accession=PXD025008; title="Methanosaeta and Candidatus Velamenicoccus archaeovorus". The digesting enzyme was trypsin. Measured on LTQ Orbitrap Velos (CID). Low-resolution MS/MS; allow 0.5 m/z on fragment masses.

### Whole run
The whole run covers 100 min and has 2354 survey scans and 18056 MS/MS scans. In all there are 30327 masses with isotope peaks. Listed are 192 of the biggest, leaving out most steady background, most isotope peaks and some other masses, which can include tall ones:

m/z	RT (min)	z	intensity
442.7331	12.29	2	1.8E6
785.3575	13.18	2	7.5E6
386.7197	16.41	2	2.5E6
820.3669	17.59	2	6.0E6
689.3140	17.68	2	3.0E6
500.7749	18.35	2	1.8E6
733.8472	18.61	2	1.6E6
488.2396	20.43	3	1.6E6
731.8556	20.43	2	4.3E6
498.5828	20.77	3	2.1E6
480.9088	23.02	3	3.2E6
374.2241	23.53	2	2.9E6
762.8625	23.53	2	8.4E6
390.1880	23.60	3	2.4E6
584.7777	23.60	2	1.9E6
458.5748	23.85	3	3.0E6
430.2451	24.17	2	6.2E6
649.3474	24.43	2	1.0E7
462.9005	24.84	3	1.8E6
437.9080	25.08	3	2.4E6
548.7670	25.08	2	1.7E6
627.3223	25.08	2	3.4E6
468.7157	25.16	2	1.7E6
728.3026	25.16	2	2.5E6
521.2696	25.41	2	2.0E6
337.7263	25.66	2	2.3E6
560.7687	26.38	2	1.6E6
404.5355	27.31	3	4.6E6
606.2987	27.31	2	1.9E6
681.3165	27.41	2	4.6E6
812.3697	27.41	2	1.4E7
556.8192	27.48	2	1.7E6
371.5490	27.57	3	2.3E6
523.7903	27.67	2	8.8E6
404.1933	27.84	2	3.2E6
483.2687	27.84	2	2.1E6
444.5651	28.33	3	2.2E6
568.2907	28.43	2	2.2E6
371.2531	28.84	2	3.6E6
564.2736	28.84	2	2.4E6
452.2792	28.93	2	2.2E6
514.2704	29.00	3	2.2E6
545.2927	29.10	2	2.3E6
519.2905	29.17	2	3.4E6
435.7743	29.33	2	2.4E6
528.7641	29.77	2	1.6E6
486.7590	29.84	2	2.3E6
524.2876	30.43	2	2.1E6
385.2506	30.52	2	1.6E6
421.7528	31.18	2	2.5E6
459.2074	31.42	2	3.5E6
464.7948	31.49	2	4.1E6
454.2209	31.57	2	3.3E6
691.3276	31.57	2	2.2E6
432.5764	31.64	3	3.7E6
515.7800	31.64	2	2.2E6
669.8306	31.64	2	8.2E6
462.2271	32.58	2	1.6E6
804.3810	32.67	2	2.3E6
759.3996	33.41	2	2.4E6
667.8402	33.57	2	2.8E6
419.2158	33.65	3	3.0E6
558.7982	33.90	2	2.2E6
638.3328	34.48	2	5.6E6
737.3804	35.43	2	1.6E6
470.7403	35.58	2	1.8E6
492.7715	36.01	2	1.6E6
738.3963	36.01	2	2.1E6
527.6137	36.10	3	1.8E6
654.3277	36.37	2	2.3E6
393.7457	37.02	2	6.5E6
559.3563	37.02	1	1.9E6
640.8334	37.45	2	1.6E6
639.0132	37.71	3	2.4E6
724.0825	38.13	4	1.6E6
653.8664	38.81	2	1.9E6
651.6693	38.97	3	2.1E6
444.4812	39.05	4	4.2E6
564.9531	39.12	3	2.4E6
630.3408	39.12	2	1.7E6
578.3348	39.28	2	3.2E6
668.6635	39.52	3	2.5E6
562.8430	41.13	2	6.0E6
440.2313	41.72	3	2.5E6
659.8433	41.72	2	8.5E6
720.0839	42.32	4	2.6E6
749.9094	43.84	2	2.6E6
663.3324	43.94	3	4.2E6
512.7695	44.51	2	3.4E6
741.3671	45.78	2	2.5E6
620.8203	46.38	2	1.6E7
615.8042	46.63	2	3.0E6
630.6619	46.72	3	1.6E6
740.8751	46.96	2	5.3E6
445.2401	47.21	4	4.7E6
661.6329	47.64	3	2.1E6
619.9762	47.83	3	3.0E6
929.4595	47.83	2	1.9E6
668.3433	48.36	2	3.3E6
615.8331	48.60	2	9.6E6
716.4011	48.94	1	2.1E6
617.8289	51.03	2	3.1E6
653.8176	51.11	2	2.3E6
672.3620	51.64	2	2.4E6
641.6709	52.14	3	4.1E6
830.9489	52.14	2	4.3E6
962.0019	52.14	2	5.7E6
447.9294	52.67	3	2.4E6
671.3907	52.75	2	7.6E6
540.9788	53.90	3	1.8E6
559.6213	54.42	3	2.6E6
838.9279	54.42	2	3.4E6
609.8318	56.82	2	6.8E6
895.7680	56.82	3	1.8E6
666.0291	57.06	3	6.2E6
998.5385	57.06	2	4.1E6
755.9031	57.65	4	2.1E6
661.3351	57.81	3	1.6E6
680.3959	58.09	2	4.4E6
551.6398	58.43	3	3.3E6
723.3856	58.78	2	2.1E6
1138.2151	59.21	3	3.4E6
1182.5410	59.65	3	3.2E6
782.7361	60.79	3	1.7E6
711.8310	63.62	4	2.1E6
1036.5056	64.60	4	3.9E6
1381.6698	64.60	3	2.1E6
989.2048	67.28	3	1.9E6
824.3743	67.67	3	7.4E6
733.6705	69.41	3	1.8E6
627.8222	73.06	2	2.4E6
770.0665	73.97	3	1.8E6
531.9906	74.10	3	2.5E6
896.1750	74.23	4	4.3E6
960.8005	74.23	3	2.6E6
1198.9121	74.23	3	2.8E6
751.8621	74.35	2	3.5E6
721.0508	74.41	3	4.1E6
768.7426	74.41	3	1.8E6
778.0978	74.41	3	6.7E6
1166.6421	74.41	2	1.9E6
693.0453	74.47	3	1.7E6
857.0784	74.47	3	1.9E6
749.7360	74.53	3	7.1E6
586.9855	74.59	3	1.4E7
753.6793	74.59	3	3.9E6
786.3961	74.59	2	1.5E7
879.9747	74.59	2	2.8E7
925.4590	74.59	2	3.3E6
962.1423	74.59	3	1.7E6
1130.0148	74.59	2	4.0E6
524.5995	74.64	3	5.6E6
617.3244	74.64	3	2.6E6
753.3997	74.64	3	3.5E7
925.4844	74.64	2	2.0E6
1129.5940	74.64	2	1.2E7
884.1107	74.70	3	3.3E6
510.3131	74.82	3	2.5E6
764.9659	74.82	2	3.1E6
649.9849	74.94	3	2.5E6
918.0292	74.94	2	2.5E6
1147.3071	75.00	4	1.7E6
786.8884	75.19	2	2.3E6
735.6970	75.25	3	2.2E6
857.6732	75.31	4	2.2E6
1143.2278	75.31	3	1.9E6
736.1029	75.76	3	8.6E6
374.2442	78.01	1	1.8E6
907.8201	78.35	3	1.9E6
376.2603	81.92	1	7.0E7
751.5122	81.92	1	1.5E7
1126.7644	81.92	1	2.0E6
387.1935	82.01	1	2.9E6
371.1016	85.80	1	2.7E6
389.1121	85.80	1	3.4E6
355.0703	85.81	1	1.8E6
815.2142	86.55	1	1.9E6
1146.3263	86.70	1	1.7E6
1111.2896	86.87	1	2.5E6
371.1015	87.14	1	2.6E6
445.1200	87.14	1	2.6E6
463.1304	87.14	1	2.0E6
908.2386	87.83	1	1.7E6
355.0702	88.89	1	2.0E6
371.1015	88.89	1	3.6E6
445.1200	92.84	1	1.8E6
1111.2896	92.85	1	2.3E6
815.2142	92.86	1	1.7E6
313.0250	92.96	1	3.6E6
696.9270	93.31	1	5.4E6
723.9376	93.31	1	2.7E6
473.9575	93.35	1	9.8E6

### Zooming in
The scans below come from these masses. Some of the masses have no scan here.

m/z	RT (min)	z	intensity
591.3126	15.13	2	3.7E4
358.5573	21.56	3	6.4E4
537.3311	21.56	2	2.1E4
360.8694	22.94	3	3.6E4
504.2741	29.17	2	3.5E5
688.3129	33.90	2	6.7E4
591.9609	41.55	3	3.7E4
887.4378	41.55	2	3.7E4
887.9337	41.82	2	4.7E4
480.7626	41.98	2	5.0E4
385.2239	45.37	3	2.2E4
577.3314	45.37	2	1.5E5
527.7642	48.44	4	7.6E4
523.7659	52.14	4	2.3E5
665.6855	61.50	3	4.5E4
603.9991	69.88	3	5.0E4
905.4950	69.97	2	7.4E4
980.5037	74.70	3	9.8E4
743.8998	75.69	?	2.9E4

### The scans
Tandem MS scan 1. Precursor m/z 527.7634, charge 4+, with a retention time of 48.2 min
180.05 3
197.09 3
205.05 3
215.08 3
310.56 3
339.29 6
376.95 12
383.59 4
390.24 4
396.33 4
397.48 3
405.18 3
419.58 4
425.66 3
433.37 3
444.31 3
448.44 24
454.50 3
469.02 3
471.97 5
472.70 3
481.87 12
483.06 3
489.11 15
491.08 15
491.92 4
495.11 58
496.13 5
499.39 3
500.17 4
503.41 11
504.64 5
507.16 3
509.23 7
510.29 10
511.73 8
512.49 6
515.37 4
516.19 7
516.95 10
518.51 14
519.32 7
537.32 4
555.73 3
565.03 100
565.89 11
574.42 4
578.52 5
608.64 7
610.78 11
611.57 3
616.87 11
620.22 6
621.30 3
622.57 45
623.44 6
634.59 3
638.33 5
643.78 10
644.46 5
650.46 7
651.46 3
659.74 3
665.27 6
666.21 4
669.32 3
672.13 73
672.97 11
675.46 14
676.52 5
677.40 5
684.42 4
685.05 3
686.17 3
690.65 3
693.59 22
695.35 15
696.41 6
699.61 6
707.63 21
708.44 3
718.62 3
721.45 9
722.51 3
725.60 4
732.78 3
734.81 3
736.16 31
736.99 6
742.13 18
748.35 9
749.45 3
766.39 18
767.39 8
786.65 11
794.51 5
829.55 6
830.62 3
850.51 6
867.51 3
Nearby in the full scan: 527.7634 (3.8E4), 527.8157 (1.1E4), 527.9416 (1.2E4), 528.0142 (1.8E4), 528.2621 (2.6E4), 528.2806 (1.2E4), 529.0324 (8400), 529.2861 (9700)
Best hit: LM(+15.99)FETGAVDPHVIDEYKK
Confidence in the match: very high
Not ruled out: -
Labelled peaks:
565.03 → y9²⁺
376.95 → y9³⁺
622.57 → y10²⁺
672.13 → y11²⁺
707.63 → y12²⁺
736.16 → y13²⁺
786.65 → y14²⁺
616.87 → y16³⁺
537.32 → b4
638.33 → b5
695.35 → b6
766.39 → b7
748.35 → b7-H2O
481.87 → b9-H2O²⁺
491.08 → b9²⁺ or y13³⁺
696.41 → b6 13C
749.45 → b7-H2O 13C
767.39 → b7 13C

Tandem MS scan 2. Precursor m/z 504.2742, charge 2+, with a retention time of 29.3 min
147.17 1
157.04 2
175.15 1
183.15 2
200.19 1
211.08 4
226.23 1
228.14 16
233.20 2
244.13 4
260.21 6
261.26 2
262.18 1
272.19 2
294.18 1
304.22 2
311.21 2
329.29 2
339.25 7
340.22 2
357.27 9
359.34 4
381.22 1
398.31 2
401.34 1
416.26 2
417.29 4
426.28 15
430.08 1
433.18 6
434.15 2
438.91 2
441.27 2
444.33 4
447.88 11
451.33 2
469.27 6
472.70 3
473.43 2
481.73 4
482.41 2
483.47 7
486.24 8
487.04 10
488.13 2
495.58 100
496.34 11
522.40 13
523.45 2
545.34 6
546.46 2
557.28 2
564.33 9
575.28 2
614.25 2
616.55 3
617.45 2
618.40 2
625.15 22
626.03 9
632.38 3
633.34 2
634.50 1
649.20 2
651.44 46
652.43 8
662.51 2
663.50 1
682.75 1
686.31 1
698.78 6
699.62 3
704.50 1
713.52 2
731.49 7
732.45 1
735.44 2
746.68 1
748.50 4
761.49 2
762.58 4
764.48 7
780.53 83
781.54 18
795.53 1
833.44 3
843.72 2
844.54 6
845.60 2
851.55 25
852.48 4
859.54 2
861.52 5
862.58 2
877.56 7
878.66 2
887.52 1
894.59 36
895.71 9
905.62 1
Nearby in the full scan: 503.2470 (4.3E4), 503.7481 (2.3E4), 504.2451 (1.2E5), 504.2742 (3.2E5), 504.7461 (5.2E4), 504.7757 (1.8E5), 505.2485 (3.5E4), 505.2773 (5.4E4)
Best hit: INEEYVIK
Confidence in the match: very high
Not ruled out: -
Labelled peaks:
260.21 → y2
359.34 → y3
522.40 → y4
651.44 → y5
780.53 → y6
894.59 → y7
447.88 → y7²⁺
228.14 → b2
357.27 → b3
486.24 → b4
748.50 → b6
861.52 → b7
877.56 → y7-NH3
211.08 → b2-NH3
339.25 → b3-H2O
469.27 → b4-NH3
632.38 → b5-NH3
731.49 → b6-NH3
844.54 → b7-NH3
495.58 → p-H2O²⁺
523.45 → y4 13C
652.43 → y5 13C
732.45 → b6-NH3 13C
781.54 → y6 13C
845.60 → b7-NH3 13C
862.58 → b7 13C
878.66 → y7-NH3 13C
895.71 → y7 13C

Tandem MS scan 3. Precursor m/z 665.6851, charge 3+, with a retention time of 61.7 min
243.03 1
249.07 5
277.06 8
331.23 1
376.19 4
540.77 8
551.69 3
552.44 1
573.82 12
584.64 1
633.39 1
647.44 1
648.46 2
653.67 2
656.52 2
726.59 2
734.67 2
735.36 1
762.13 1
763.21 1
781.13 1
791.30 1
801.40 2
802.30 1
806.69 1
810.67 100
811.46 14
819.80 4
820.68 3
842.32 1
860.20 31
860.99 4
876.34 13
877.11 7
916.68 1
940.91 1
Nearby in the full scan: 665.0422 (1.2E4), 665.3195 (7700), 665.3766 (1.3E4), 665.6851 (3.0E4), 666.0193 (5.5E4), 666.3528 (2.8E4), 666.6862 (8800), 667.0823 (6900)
Best hit: YLVPAGELSPEHLEELAK
Confidence in the match: high
Not ruled out: -
Labelled peaks:
810.67 → y15²⁺
540.77 → y15³⁺
860.20 → y16²⁺
573.82 → y16³⁺
277.06 → b2
376.19 → b3
249.07 → a2

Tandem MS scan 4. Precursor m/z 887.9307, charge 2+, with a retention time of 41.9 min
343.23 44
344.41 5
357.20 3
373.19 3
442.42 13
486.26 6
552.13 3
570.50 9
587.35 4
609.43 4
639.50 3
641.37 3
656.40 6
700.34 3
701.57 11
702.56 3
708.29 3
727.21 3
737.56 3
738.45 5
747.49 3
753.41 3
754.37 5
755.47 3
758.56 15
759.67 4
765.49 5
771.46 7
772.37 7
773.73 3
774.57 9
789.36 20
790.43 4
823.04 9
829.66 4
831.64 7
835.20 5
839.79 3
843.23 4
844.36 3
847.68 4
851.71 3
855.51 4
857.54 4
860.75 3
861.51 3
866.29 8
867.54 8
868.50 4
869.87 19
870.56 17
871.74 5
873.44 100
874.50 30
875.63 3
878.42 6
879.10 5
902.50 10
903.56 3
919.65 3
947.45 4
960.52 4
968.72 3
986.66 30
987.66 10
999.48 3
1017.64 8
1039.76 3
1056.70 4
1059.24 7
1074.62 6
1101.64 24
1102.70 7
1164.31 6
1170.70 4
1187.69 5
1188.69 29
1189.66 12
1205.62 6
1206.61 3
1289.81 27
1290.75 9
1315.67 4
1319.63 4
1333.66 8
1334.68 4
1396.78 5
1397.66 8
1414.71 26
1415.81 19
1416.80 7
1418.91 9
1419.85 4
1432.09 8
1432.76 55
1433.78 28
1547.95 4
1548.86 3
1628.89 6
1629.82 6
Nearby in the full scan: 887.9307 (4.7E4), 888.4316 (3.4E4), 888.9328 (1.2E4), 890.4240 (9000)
Best hit: INEETSDLN(+0.98)GMQVPVK
Confidence in the match: very high
Not ruled out: -
Labelled peaks:
343.23 → y3
442.42 → y4
570.50 → y5
701.57 → y6
758.56 → y7
873.44 → y8
986.66 → y9
1101.64 → y10
1188.69 → y11
1289.81 → y12
1418.91 → y13
1547.95 → y14
774.57 → y14²⁺
357.20 → b3
486.26 → b4
587.35 → b5
789.36 → b7
902.50 → b8
1017.64 → b9
1074.62 → b10
1205.62 → b11
1333.66 → b12
1432.76 → b13
1628.89 → b15
855.51 → y8-H2O
1170.70 → y11-H2O
656.40 → b6-H2O
771.46 → b7-H2O
999.48 → b9-H2O
1187.69 → b11-H2O
1315.67 → b12-H2O
1414.71 → b13-H2O
702.56 → y6 13C
759.67 → y7 13C
790.43 → b7 13C
874.50 → y8 13C
903.56 → b8 13C
987.66 → y9 13C
1102.70 → y10 13C
1189.66 → y11 13C
1206.61 → b11 13C
1290.75 → y12 13C
1334.68 → b12 13C
1415.81 → b13-H2O 13C
1419.85 → y13 13C
1433.78 → b13 13C
1548.86 → y14 13C
1629.82 → b15 13C

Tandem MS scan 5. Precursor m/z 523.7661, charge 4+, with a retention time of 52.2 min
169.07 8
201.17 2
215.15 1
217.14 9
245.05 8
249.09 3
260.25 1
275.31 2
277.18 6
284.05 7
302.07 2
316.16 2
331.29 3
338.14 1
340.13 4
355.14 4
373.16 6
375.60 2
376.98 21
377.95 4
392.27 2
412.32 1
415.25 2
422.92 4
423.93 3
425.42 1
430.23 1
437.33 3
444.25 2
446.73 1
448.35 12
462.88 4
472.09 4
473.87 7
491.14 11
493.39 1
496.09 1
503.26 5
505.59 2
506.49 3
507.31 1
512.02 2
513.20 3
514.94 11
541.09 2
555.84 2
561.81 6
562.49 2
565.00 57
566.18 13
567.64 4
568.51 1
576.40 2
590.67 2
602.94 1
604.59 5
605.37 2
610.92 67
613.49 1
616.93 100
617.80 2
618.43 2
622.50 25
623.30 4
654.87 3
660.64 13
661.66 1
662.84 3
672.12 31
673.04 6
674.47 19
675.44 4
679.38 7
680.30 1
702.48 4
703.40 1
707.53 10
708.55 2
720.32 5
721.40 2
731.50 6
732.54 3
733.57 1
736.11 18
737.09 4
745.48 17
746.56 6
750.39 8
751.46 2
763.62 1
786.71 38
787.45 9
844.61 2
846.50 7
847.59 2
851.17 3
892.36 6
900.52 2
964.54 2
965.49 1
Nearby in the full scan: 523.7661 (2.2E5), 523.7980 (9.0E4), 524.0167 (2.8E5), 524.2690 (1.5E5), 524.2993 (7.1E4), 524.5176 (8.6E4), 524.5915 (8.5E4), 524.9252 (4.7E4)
Relative to scan 1, this peptide measures about 15.99 Da lighter. The peaks in common include that scan's y9²⁺, y9³⁺, y11²⁺, y12²⁺, y13²⁺, y14²⁺ and y16³⁺. Shifted by that mass: that scan's b6 to 679.38, b7 to 750.39.
Best hit: LMFETGAVDPHVIDEYKK
Confidence in the match: very high
Not ruled out: -
Labelled peaks:
565.00 → y9²⁺
376.98 → y9³⁺
672.12 → y11²⁺
707.53 → y12²⁺
736.11 → y13²⁺
491.14 → y13³⁺
786.71 → y14²⁺
851.17 → y15²⁺
616.93 → y16³⁺
660.64 → y17³⁺
245.05 → b2
392.27 → b3
679.38 → b6
750.39 → b7
610.92 → y16-H2O³⁺
503.26 → b4-H2O
217.14 → a2
622.50 → y10²⁺ or b5
680.30 → b6 13C
751.46 → b7 13C

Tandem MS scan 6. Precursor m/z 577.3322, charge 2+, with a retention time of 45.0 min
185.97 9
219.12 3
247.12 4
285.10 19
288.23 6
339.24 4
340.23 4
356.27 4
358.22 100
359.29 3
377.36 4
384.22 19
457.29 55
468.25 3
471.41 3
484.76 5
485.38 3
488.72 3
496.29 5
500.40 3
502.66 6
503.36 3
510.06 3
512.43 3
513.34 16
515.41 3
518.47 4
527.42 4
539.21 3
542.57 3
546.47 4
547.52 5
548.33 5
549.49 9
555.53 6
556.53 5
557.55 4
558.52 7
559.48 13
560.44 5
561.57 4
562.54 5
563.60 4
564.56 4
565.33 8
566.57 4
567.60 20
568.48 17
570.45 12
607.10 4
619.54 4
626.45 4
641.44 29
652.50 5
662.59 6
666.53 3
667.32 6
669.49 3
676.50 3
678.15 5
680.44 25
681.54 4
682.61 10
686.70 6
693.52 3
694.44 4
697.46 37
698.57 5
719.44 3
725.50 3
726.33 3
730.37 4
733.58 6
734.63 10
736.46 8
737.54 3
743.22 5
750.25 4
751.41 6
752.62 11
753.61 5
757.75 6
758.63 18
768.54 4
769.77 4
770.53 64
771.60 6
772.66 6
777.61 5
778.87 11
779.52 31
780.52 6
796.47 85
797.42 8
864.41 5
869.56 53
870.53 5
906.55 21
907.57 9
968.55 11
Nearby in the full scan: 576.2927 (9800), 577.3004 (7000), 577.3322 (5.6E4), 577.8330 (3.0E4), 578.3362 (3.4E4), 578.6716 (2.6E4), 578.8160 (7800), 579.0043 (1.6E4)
Best hit: ANVVEALVPGGK
Confidence in the match: very high
Not ruled out: -
Labelled peaks:
358.22 → y4
457.29 → y5
570.45 → y6
641.44 → y7
770.53 → y8
869.56 → y9
968.55 → y10
185.97 → b2
285.10 → b3
384.22 → b4
513.34 → b5
697.46 → b7
796.47 → b8
496.29 → b5-NH3
680.44 → b7-NH3
356.27 → a4
359.29 → y4 13C
681.54 → b7-NH3 13C
698.57 → b7 13C
771.60 → y8 13C
797.42 → b8 13C
870.53 → y9 13C

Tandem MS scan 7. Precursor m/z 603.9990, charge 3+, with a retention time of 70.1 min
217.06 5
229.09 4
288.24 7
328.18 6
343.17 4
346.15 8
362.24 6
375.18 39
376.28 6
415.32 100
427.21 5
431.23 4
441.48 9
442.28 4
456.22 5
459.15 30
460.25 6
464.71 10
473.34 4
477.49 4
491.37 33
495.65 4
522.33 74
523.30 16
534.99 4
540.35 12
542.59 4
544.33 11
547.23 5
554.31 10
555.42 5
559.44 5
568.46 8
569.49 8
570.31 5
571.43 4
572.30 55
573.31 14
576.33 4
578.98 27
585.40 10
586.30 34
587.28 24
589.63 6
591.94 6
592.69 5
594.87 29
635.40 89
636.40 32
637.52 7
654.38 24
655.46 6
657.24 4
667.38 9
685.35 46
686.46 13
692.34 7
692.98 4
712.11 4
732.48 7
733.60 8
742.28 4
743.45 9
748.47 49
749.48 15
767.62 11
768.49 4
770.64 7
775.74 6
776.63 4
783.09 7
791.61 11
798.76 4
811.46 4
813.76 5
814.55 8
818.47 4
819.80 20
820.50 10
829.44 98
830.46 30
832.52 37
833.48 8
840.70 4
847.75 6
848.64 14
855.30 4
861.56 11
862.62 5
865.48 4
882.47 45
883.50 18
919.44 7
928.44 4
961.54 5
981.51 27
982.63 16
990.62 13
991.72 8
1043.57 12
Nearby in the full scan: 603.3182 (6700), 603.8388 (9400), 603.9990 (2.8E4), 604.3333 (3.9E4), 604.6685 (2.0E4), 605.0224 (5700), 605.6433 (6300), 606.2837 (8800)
Best hit: IDVVLNIDVPDEELVK
Confidence in the match: very high
Not ruled out: -
Labelled peaks:
732.48 → y6
829.44 → y7
415.32 → y7²⁺
928.44 → y8
464.71 → y8²⁺
1043.57 → y9
522.33 → y9²⁺
578.98 → y10²⁺
692.34 → y12²⁺
791.61 → y14²⁺
328.18 → b3
427.21 → b4
540.35 → b5
654.38 → b6
767.62 → b7
882.47 → b8
981.51 → b9
491.37 → b9²⁺
832.52 → b15²⁺
655.46 → b6 13C
768.49 → b7 13C
830.46 → y7 13C
883.50 → b8 13C
982.63 → b9 13C

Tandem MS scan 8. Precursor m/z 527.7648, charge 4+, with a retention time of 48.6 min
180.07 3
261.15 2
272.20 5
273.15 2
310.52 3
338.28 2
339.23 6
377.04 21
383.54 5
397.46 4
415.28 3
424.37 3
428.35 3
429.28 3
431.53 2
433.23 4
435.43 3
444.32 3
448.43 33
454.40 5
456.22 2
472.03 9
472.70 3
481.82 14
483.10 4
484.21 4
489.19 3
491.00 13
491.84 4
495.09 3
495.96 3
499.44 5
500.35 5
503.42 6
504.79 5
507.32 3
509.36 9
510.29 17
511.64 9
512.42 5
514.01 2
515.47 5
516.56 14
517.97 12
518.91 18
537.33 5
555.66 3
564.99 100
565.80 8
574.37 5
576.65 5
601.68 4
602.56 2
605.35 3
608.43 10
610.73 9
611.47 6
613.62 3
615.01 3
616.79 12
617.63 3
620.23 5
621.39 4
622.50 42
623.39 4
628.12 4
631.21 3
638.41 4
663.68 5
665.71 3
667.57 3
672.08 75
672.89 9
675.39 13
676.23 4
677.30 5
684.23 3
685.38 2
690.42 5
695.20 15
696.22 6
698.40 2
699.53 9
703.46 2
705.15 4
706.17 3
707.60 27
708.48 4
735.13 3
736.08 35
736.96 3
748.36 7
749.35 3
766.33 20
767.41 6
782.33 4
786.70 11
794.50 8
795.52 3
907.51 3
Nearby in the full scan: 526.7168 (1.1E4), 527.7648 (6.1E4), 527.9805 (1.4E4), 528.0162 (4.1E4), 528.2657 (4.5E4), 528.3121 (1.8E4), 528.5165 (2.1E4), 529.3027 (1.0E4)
The same precursor as scan 1 and at about the same time. Shared peaks include that scan's y9²⁺, y9³⁺, y10²⁺, y11²⁺, y12²⁺, y13²⁺, y14²⁺ and y16³⁺.
Best hit: LM(+15.99)FETGAVDPHVIDEYKK
Confidence in the match: very high
Not ruled out: -
Labelled peaks:
516.56 → y8²⁺
564.99 → y9²⁺
377.04 → y9³⁺
622.50 → y10²⁺
672.08 → y11²⁺
448.43 → y11³⁺
707.60 → y12²⁺
472.03 → y12³⁺
736.08 → y13²⁺
786.70 → y14²⁺
616.79 → y16³⁺
261.15 → b2
537.33 → b4
638.41 → b5
695.20 → b6
766.33 → b7
481.82 → b9-H2O²⁺
491.00 → b9²⁺ or y13³⁺
696.22 → b6 13C
767.41 → b7 13C

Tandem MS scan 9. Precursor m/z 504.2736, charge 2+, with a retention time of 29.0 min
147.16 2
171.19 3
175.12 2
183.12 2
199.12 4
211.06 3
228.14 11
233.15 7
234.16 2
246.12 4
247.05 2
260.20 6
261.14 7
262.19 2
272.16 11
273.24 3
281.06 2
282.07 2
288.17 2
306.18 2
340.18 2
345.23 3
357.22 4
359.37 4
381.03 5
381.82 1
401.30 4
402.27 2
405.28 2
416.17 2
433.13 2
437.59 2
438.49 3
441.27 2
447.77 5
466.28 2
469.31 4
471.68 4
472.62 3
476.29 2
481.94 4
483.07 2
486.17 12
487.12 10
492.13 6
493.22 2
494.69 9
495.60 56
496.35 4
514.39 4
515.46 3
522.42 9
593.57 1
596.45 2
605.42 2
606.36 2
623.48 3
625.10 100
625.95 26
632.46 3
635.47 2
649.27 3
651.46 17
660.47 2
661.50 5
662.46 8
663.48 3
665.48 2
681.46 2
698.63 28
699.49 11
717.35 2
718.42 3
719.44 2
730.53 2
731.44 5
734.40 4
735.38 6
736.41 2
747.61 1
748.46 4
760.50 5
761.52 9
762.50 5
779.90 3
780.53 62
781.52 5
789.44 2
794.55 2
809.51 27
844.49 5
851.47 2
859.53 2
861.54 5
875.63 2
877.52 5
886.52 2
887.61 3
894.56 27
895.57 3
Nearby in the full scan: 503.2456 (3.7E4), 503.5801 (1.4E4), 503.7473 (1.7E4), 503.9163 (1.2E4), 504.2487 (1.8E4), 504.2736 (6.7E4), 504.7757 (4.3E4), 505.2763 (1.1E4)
Same precursor as scan 2 and at about the same time. Shared peaks include scan 2's b6, b7, y2, y3, y4, y5, y6 and y7.
Best hit: INEEYVIK
Confidence in the match: very high
Not ruled out: -
Labelled peaks:
260.20 → y2
359.37 → y3
522.42 → y4
651.46 → y5
780.53 → y6
894.56 → y7
228.14 → b2
357.22 → b3
486.17 → b4
649.27 → b5
748.46 → b6
861.54 → b7
877.52 → y7-NH3
469.31 → b4-NH3
731.44 → b6-NH3
844.49 → b7-NH3
495.60 → p-H2O²⁺
781.52 → y6 13C
895.57 → y7 13C

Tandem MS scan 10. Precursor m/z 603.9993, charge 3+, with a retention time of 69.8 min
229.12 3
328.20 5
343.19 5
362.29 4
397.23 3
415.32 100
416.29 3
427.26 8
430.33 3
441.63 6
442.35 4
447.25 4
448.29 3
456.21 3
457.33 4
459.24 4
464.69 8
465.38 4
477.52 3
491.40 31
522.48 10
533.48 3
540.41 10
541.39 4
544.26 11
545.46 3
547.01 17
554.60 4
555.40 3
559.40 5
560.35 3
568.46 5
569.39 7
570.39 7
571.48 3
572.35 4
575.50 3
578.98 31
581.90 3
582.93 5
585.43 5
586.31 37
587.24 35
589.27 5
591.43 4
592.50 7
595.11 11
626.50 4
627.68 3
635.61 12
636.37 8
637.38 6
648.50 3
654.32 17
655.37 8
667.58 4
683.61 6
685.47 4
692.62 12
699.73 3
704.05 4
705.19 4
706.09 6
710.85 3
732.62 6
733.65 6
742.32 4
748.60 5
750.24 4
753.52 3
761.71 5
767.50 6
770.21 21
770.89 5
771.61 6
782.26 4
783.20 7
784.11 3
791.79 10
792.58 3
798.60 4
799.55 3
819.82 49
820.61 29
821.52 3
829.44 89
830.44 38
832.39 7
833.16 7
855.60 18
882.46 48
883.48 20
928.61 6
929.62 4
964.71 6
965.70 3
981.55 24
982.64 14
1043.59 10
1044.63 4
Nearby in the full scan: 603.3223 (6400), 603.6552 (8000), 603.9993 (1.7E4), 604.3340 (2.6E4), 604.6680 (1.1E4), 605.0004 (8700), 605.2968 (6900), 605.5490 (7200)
The same precursor as scan 7 and at about the same time. Shared peaks include scan 7's y7, y7²⁺, y8²⁺, y9, y9²⁺, y10²⁺, y12²⁺ and y14²⁺.
Best hit: IDVVLNIDVPDEELVK
Confidence in the match: very high
Not ruled out: -
Labelled peaks:
829.44 → y7
415.32 → y7²⁺
464.69 → y8²⁺
1043.59 → y9
522.48 → y9²⁺
578.98 → y10²⁺
635.61 → y11²⁺
692.62 → y12²⁺
791.79 → y14²⁺
328.20 → b3
427.26 → b4
540.41 → b5
654.32 → b6
767.50 → b7
882.46 → b8
981.55 → b9
491.40 → b9²⁺
541.39 → b5 13C
655.37 → b6 13C
830.44 → y7 13C
883.48 → b8 13C
982.64 → b9 13C
1044.63 → y9 13C

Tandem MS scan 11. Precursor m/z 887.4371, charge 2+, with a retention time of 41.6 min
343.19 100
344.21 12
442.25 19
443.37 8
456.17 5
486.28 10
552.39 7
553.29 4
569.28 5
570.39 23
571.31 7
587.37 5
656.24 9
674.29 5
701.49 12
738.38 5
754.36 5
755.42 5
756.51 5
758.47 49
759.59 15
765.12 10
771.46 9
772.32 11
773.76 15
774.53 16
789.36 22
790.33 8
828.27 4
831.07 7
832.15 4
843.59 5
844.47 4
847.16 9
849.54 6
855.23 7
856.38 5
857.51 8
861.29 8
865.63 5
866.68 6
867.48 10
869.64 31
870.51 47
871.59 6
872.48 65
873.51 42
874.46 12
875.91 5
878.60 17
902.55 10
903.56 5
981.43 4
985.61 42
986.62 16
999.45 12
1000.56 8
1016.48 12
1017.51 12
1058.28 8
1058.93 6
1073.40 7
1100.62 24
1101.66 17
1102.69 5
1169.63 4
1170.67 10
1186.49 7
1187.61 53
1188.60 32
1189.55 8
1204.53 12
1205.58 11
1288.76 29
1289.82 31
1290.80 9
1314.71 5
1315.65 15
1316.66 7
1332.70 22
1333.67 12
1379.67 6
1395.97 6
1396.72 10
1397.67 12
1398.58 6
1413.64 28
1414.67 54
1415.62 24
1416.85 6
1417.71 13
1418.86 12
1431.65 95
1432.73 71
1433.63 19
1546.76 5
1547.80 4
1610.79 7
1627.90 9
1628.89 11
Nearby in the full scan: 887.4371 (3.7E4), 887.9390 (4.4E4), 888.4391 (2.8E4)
Against scan 4, this peptide measures about 0.99 Da lighter. Recurring here: that scan's b5, b7, b8, y3, y4, y5, y6 and y7.
Best hit: INEETSDLNGMQVPVK
Confidence in the match: very high
Not ruled out: -
Labelled peaks:
343.19 → y3
442.25 → y4
570.39 → y5
701.49 → y6
758.47 → y7
872.48 → y8
985.61 → y9
1100.62 → y10
1187.61 → y11
1288.76 → y12
1417.71 → y13
1546.76 → y14
831.07 → y15²⁺
486.28 → b4
587.37 → b5
674.29 → b6
789.36 → b7
902.55 → b8
1016.48 → b9
1073.40 → b10
1204.53 → b11
1332.70 → b12
1431.65 → b13
1627.90 → b15
552.39 → y5-H2O
1169.63 → y11-H2O
1170.67 → y11-NH3
569.28 → b5-H2O
656.24 → b6-H2O
771.46 → b7-H2O
772.32 → b7-NH3
999.45 → b9-NH3
1186.49 → b11-H2O
1314.71 → b12-H2O
1315.65 → b12-NH3
1413.64 → b13-H2O
1414.67 → b13-NH3
1610.79 → b15-NH3
878.60 → p-H2O²⁺
571.31 → y5 13C
759.59 → y7 13C
790.33 → b7 13C
873.51 → y8 13C
903.56 → b8 13C
986.62 → y9 13C
1000.56 → b9-NH3 13C
1101.66 → y10 13C
1188.60 → y11 13C
1205.58 → b11 13C
1316.66 → b12-NH3 13C
1333.67 → b12 13C
1415.62 → b13-NH3 13C
1418.86 → y13 13C
1432.73 → b13 13C
1547.80 → y14 13C
1628.89 → b15 13C

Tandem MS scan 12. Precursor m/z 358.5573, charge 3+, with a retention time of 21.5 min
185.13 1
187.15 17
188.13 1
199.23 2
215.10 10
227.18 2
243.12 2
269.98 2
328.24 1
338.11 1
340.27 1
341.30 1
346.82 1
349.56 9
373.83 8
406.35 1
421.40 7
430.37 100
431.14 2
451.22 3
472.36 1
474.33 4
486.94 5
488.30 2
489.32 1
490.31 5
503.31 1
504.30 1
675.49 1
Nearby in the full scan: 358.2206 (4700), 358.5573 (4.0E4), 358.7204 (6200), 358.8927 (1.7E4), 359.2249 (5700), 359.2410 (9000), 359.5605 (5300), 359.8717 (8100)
Best hit: TLLATAEVKK
Confidence in the match: very high
Not ruled out: -
Labelled peaks:
373.83 → y7²⁺
430.37 → y8²⁺
486.94 → y9²⁺
215.10 → b2
421.40 → y8-H2O²⁺
187.15 → a2

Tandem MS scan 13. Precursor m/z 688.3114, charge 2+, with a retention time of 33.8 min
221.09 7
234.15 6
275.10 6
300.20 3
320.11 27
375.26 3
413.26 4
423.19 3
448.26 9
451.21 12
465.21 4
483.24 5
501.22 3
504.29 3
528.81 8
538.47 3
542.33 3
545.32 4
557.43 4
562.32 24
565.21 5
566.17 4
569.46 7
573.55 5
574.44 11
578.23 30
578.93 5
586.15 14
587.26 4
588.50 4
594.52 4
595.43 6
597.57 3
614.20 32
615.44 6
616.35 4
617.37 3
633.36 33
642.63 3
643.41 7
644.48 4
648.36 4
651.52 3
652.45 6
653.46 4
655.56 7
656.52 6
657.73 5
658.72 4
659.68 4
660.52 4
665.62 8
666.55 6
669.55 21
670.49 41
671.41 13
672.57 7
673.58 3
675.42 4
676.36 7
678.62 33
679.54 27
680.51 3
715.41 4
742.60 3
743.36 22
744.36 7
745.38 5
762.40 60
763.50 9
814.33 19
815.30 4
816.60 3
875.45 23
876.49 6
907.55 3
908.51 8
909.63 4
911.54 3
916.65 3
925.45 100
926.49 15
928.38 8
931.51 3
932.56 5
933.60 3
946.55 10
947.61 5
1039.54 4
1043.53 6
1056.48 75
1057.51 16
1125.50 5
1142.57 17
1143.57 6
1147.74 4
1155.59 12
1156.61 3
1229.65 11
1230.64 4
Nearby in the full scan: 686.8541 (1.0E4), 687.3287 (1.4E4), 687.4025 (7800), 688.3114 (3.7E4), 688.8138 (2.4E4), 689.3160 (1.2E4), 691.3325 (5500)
Best hit: GYVMYEANDVSK
Confidence in the match: very high
Not ruled out: -
Labelled peaks:
234.15 → y2
448.26 → y4
562.32 → y5
633.36 → y6
762.40 → y7
925.45 → y8
1056.48 → y9
1155.59 → y10
578.23 → y10²⁺
221.09 → b2
320.11 → b3
451.21 → b4
614.20 → b5
743.36 → b6
814.33 → b7
928.38 → b8
1043.53 → b9
1142.57 → b10
1229.65 → b11
545.32 → y5-NH3
907.55 → y8-H2O
1125.50 → b10-NH3
423.19 → a4
763.50 → y7 13C
815.30 → b7 13C
926.49 → y8 13C
1057.51 → y9 13C
1143.57 → b10 13C
1156.61 → y10 13C
1230.64 → b11 13C

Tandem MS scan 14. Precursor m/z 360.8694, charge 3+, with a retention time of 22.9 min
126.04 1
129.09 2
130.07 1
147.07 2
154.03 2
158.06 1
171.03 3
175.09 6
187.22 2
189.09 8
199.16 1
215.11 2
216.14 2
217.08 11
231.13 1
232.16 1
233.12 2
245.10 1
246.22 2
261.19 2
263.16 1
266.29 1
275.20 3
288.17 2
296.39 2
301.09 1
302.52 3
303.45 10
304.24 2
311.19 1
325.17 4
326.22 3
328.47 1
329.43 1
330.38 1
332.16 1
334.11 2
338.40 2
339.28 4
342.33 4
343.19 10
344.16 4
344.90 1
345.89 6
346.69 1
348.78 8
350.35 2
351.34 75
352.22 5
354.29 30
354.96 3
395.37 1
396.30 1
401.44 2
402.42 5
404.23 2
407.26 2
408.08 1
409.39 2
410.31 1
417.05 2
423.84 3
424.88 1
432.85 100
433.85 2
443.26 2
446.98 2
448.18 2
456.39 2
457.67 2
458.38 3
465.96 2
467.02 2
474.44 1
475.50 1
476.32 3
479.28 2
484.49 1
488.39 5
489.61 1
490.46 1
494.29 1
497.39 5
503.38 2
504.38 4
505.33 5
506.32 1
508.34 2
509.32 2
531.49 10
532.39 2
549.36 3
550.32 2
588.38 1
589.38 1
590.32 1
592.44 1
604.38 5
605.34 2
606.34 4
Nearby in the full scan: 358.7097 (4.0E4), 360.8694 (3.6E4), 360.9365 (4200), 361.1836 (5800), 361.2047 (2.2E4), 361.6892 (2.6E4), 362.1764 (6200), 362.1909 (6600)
Best hit: not identified

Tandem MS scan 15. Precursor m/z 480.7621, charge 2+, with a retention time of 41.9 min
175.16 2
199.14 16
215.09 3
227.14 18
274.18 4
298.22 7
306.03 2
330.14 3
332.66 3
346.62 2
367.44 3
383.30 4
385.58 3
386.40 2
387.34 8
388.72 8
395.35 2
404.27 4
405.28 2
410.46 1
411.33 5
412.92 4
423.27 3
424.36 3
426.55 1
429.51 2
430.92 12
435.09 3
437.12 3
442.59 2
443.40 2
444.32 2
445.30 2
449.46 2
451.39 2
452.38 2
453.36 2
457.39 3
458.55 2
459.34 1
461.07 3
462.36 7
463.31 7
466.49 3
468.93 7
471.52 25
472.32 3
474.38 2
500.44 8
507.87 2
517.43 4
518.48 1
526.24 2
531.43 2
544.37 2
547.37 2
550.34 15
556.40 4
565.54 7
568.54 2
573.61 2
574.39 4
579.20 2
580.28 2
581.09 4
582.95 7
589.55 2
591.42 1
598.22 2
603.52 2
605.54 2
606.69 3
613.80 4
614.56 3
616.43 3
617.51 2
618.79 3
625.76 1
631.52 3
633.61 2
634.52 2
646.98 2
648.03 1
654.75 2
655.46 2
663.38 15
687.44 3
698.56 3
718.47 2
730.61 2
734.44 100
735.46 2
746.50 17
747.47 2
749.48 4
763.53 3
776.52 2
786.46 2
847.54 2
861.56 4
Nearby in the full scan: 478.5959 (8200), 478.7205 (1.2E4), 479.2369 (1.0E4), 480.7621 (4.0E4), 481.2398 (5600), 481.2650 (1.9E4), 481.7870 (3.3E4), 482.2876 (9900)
Best hit: VDDMLIVR
Confidence in the match: very high
Not ruled out: -
Labelled peaks:
274.18 → y2
387.34 → y3
500.44 → y4
631.52 → y5
746.50 → y6
861.56 → y7
215.09 → b2
330.14 → b3
574.39 → b5
687.44 → b6
786.46 → b7
556.40 → b5-H2O
747.47 → y6 13C

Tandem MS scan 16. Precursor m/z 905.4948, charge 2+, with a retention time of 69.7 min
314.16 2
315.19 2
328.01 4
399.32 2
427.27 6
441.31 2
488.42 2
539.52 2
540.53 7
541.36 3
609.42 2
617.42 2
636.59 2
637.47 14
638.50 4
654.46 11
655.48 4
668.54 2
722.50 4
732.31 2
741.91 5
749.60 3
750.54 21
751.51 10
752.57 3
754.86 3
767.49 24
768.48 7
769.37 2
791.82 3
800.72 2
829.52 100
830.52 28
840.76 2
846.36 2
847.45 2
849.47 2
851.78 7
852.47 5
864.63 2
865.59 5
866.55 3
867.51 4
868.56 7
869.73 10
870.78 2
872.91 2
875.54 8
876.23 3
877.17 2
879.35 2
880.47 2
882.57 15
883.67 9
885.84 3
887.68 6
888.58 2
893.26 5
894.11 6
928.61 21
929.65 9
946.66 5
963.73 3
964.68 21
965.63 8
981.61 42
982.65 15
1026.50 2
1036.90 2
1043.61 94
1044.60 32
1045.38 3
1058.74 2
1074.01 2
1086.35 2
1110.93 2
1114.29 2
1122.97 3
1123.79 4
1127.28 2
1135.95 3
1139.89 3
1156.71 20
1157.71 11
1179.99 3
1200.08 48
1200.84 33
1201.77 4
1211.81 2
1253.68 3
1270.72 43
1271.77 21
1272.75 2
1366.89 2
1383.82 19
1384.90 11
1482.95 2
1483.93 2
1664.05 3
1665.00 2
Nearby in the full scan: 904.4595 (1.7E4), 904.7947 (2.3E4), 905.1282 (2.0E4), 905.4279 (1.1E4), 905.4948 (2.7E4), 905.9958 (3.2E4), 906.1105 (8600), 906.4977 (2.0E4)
The same neutral mass as scan 7, in a different charge state and at about the same time. Shared peaks include that scan's b6, b7, b8, b9, y6, y7, y8 and y9.
Best hit: IDVVLNIDVPDEELVK
Confidence in the match: very high
Not ruled out: -
Labelled peaks:
488.42 → y4
617.42 → y5
732.31 → y6
829.52 → y7
928.61 → y8
1043.61 → y9
1156.71 → y10
1270.72 → y11
1383.82 → y12
1482.95 → y13
427.27 → b4
540.53 → b5
654.46 → b6
767.49 → b7
882.57 → b8
981.61 → b9
1664.05 → b15
1253.68 → y11-NH3
637.47 → b6-NH3
749.60 → b7-H2O
750.54 → b7-NH3
864.63 → b8-H2O
865.59 → b8-NH3
963.73 → b9-H2O
964.68 → b9-NH3
541.36 → b5 13C
638.50 → b6-NH3 13C
655.48 → b6 13C
751.51 → b7-NH3 13C
768.48 → b7 13C
830.52 → y7 13C
866.55 → b8-NH3 13C
883.67 → b8 13C
929.65 → y8 13C
965.63 → b9-NH3 13C
982.65 → b9 13C
1044.60 → y9 13C
1157.71 → y10 13C
1271.77 → y11 13C
1384.90 → y12 13C
1483.93 → y13 13C
1665.00 → b15 13C

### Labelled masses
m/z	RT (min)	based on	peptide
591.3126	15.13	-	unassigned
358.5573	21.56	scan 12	TLLATAEVKK
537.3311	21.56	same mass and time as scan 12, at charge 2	TLLATAEVKK
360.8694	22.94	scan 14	unassigned
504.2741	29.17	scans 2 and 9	INEEYVIK
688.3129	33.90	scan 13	GYVMYEANDVSK
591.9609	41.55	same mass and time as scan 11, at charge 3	INEETSDLNGMQVPVK
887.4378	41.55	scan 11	INEETSDLNGMQVPVK
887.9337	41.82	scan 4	INEETSDLN(+0.98)GMQVPVK
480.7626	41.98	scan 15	VDDMLIVR
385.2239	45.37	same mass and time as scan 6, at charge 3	ANVVEALVPGGK
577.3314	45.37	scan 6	ANVVEALVPGGK
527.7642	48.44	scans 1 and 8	LM(+15.99)FETGAVDPHVIDEYKK
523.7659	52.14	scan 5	LMFETGAVDPHVIDEYKK
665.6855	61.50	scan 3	YLVPAGELSPEHLEELAK
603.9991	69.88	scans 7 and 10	IDVVLNIDVPDEELVK
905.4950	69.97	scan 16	IDVVLNIDVPDEELVK
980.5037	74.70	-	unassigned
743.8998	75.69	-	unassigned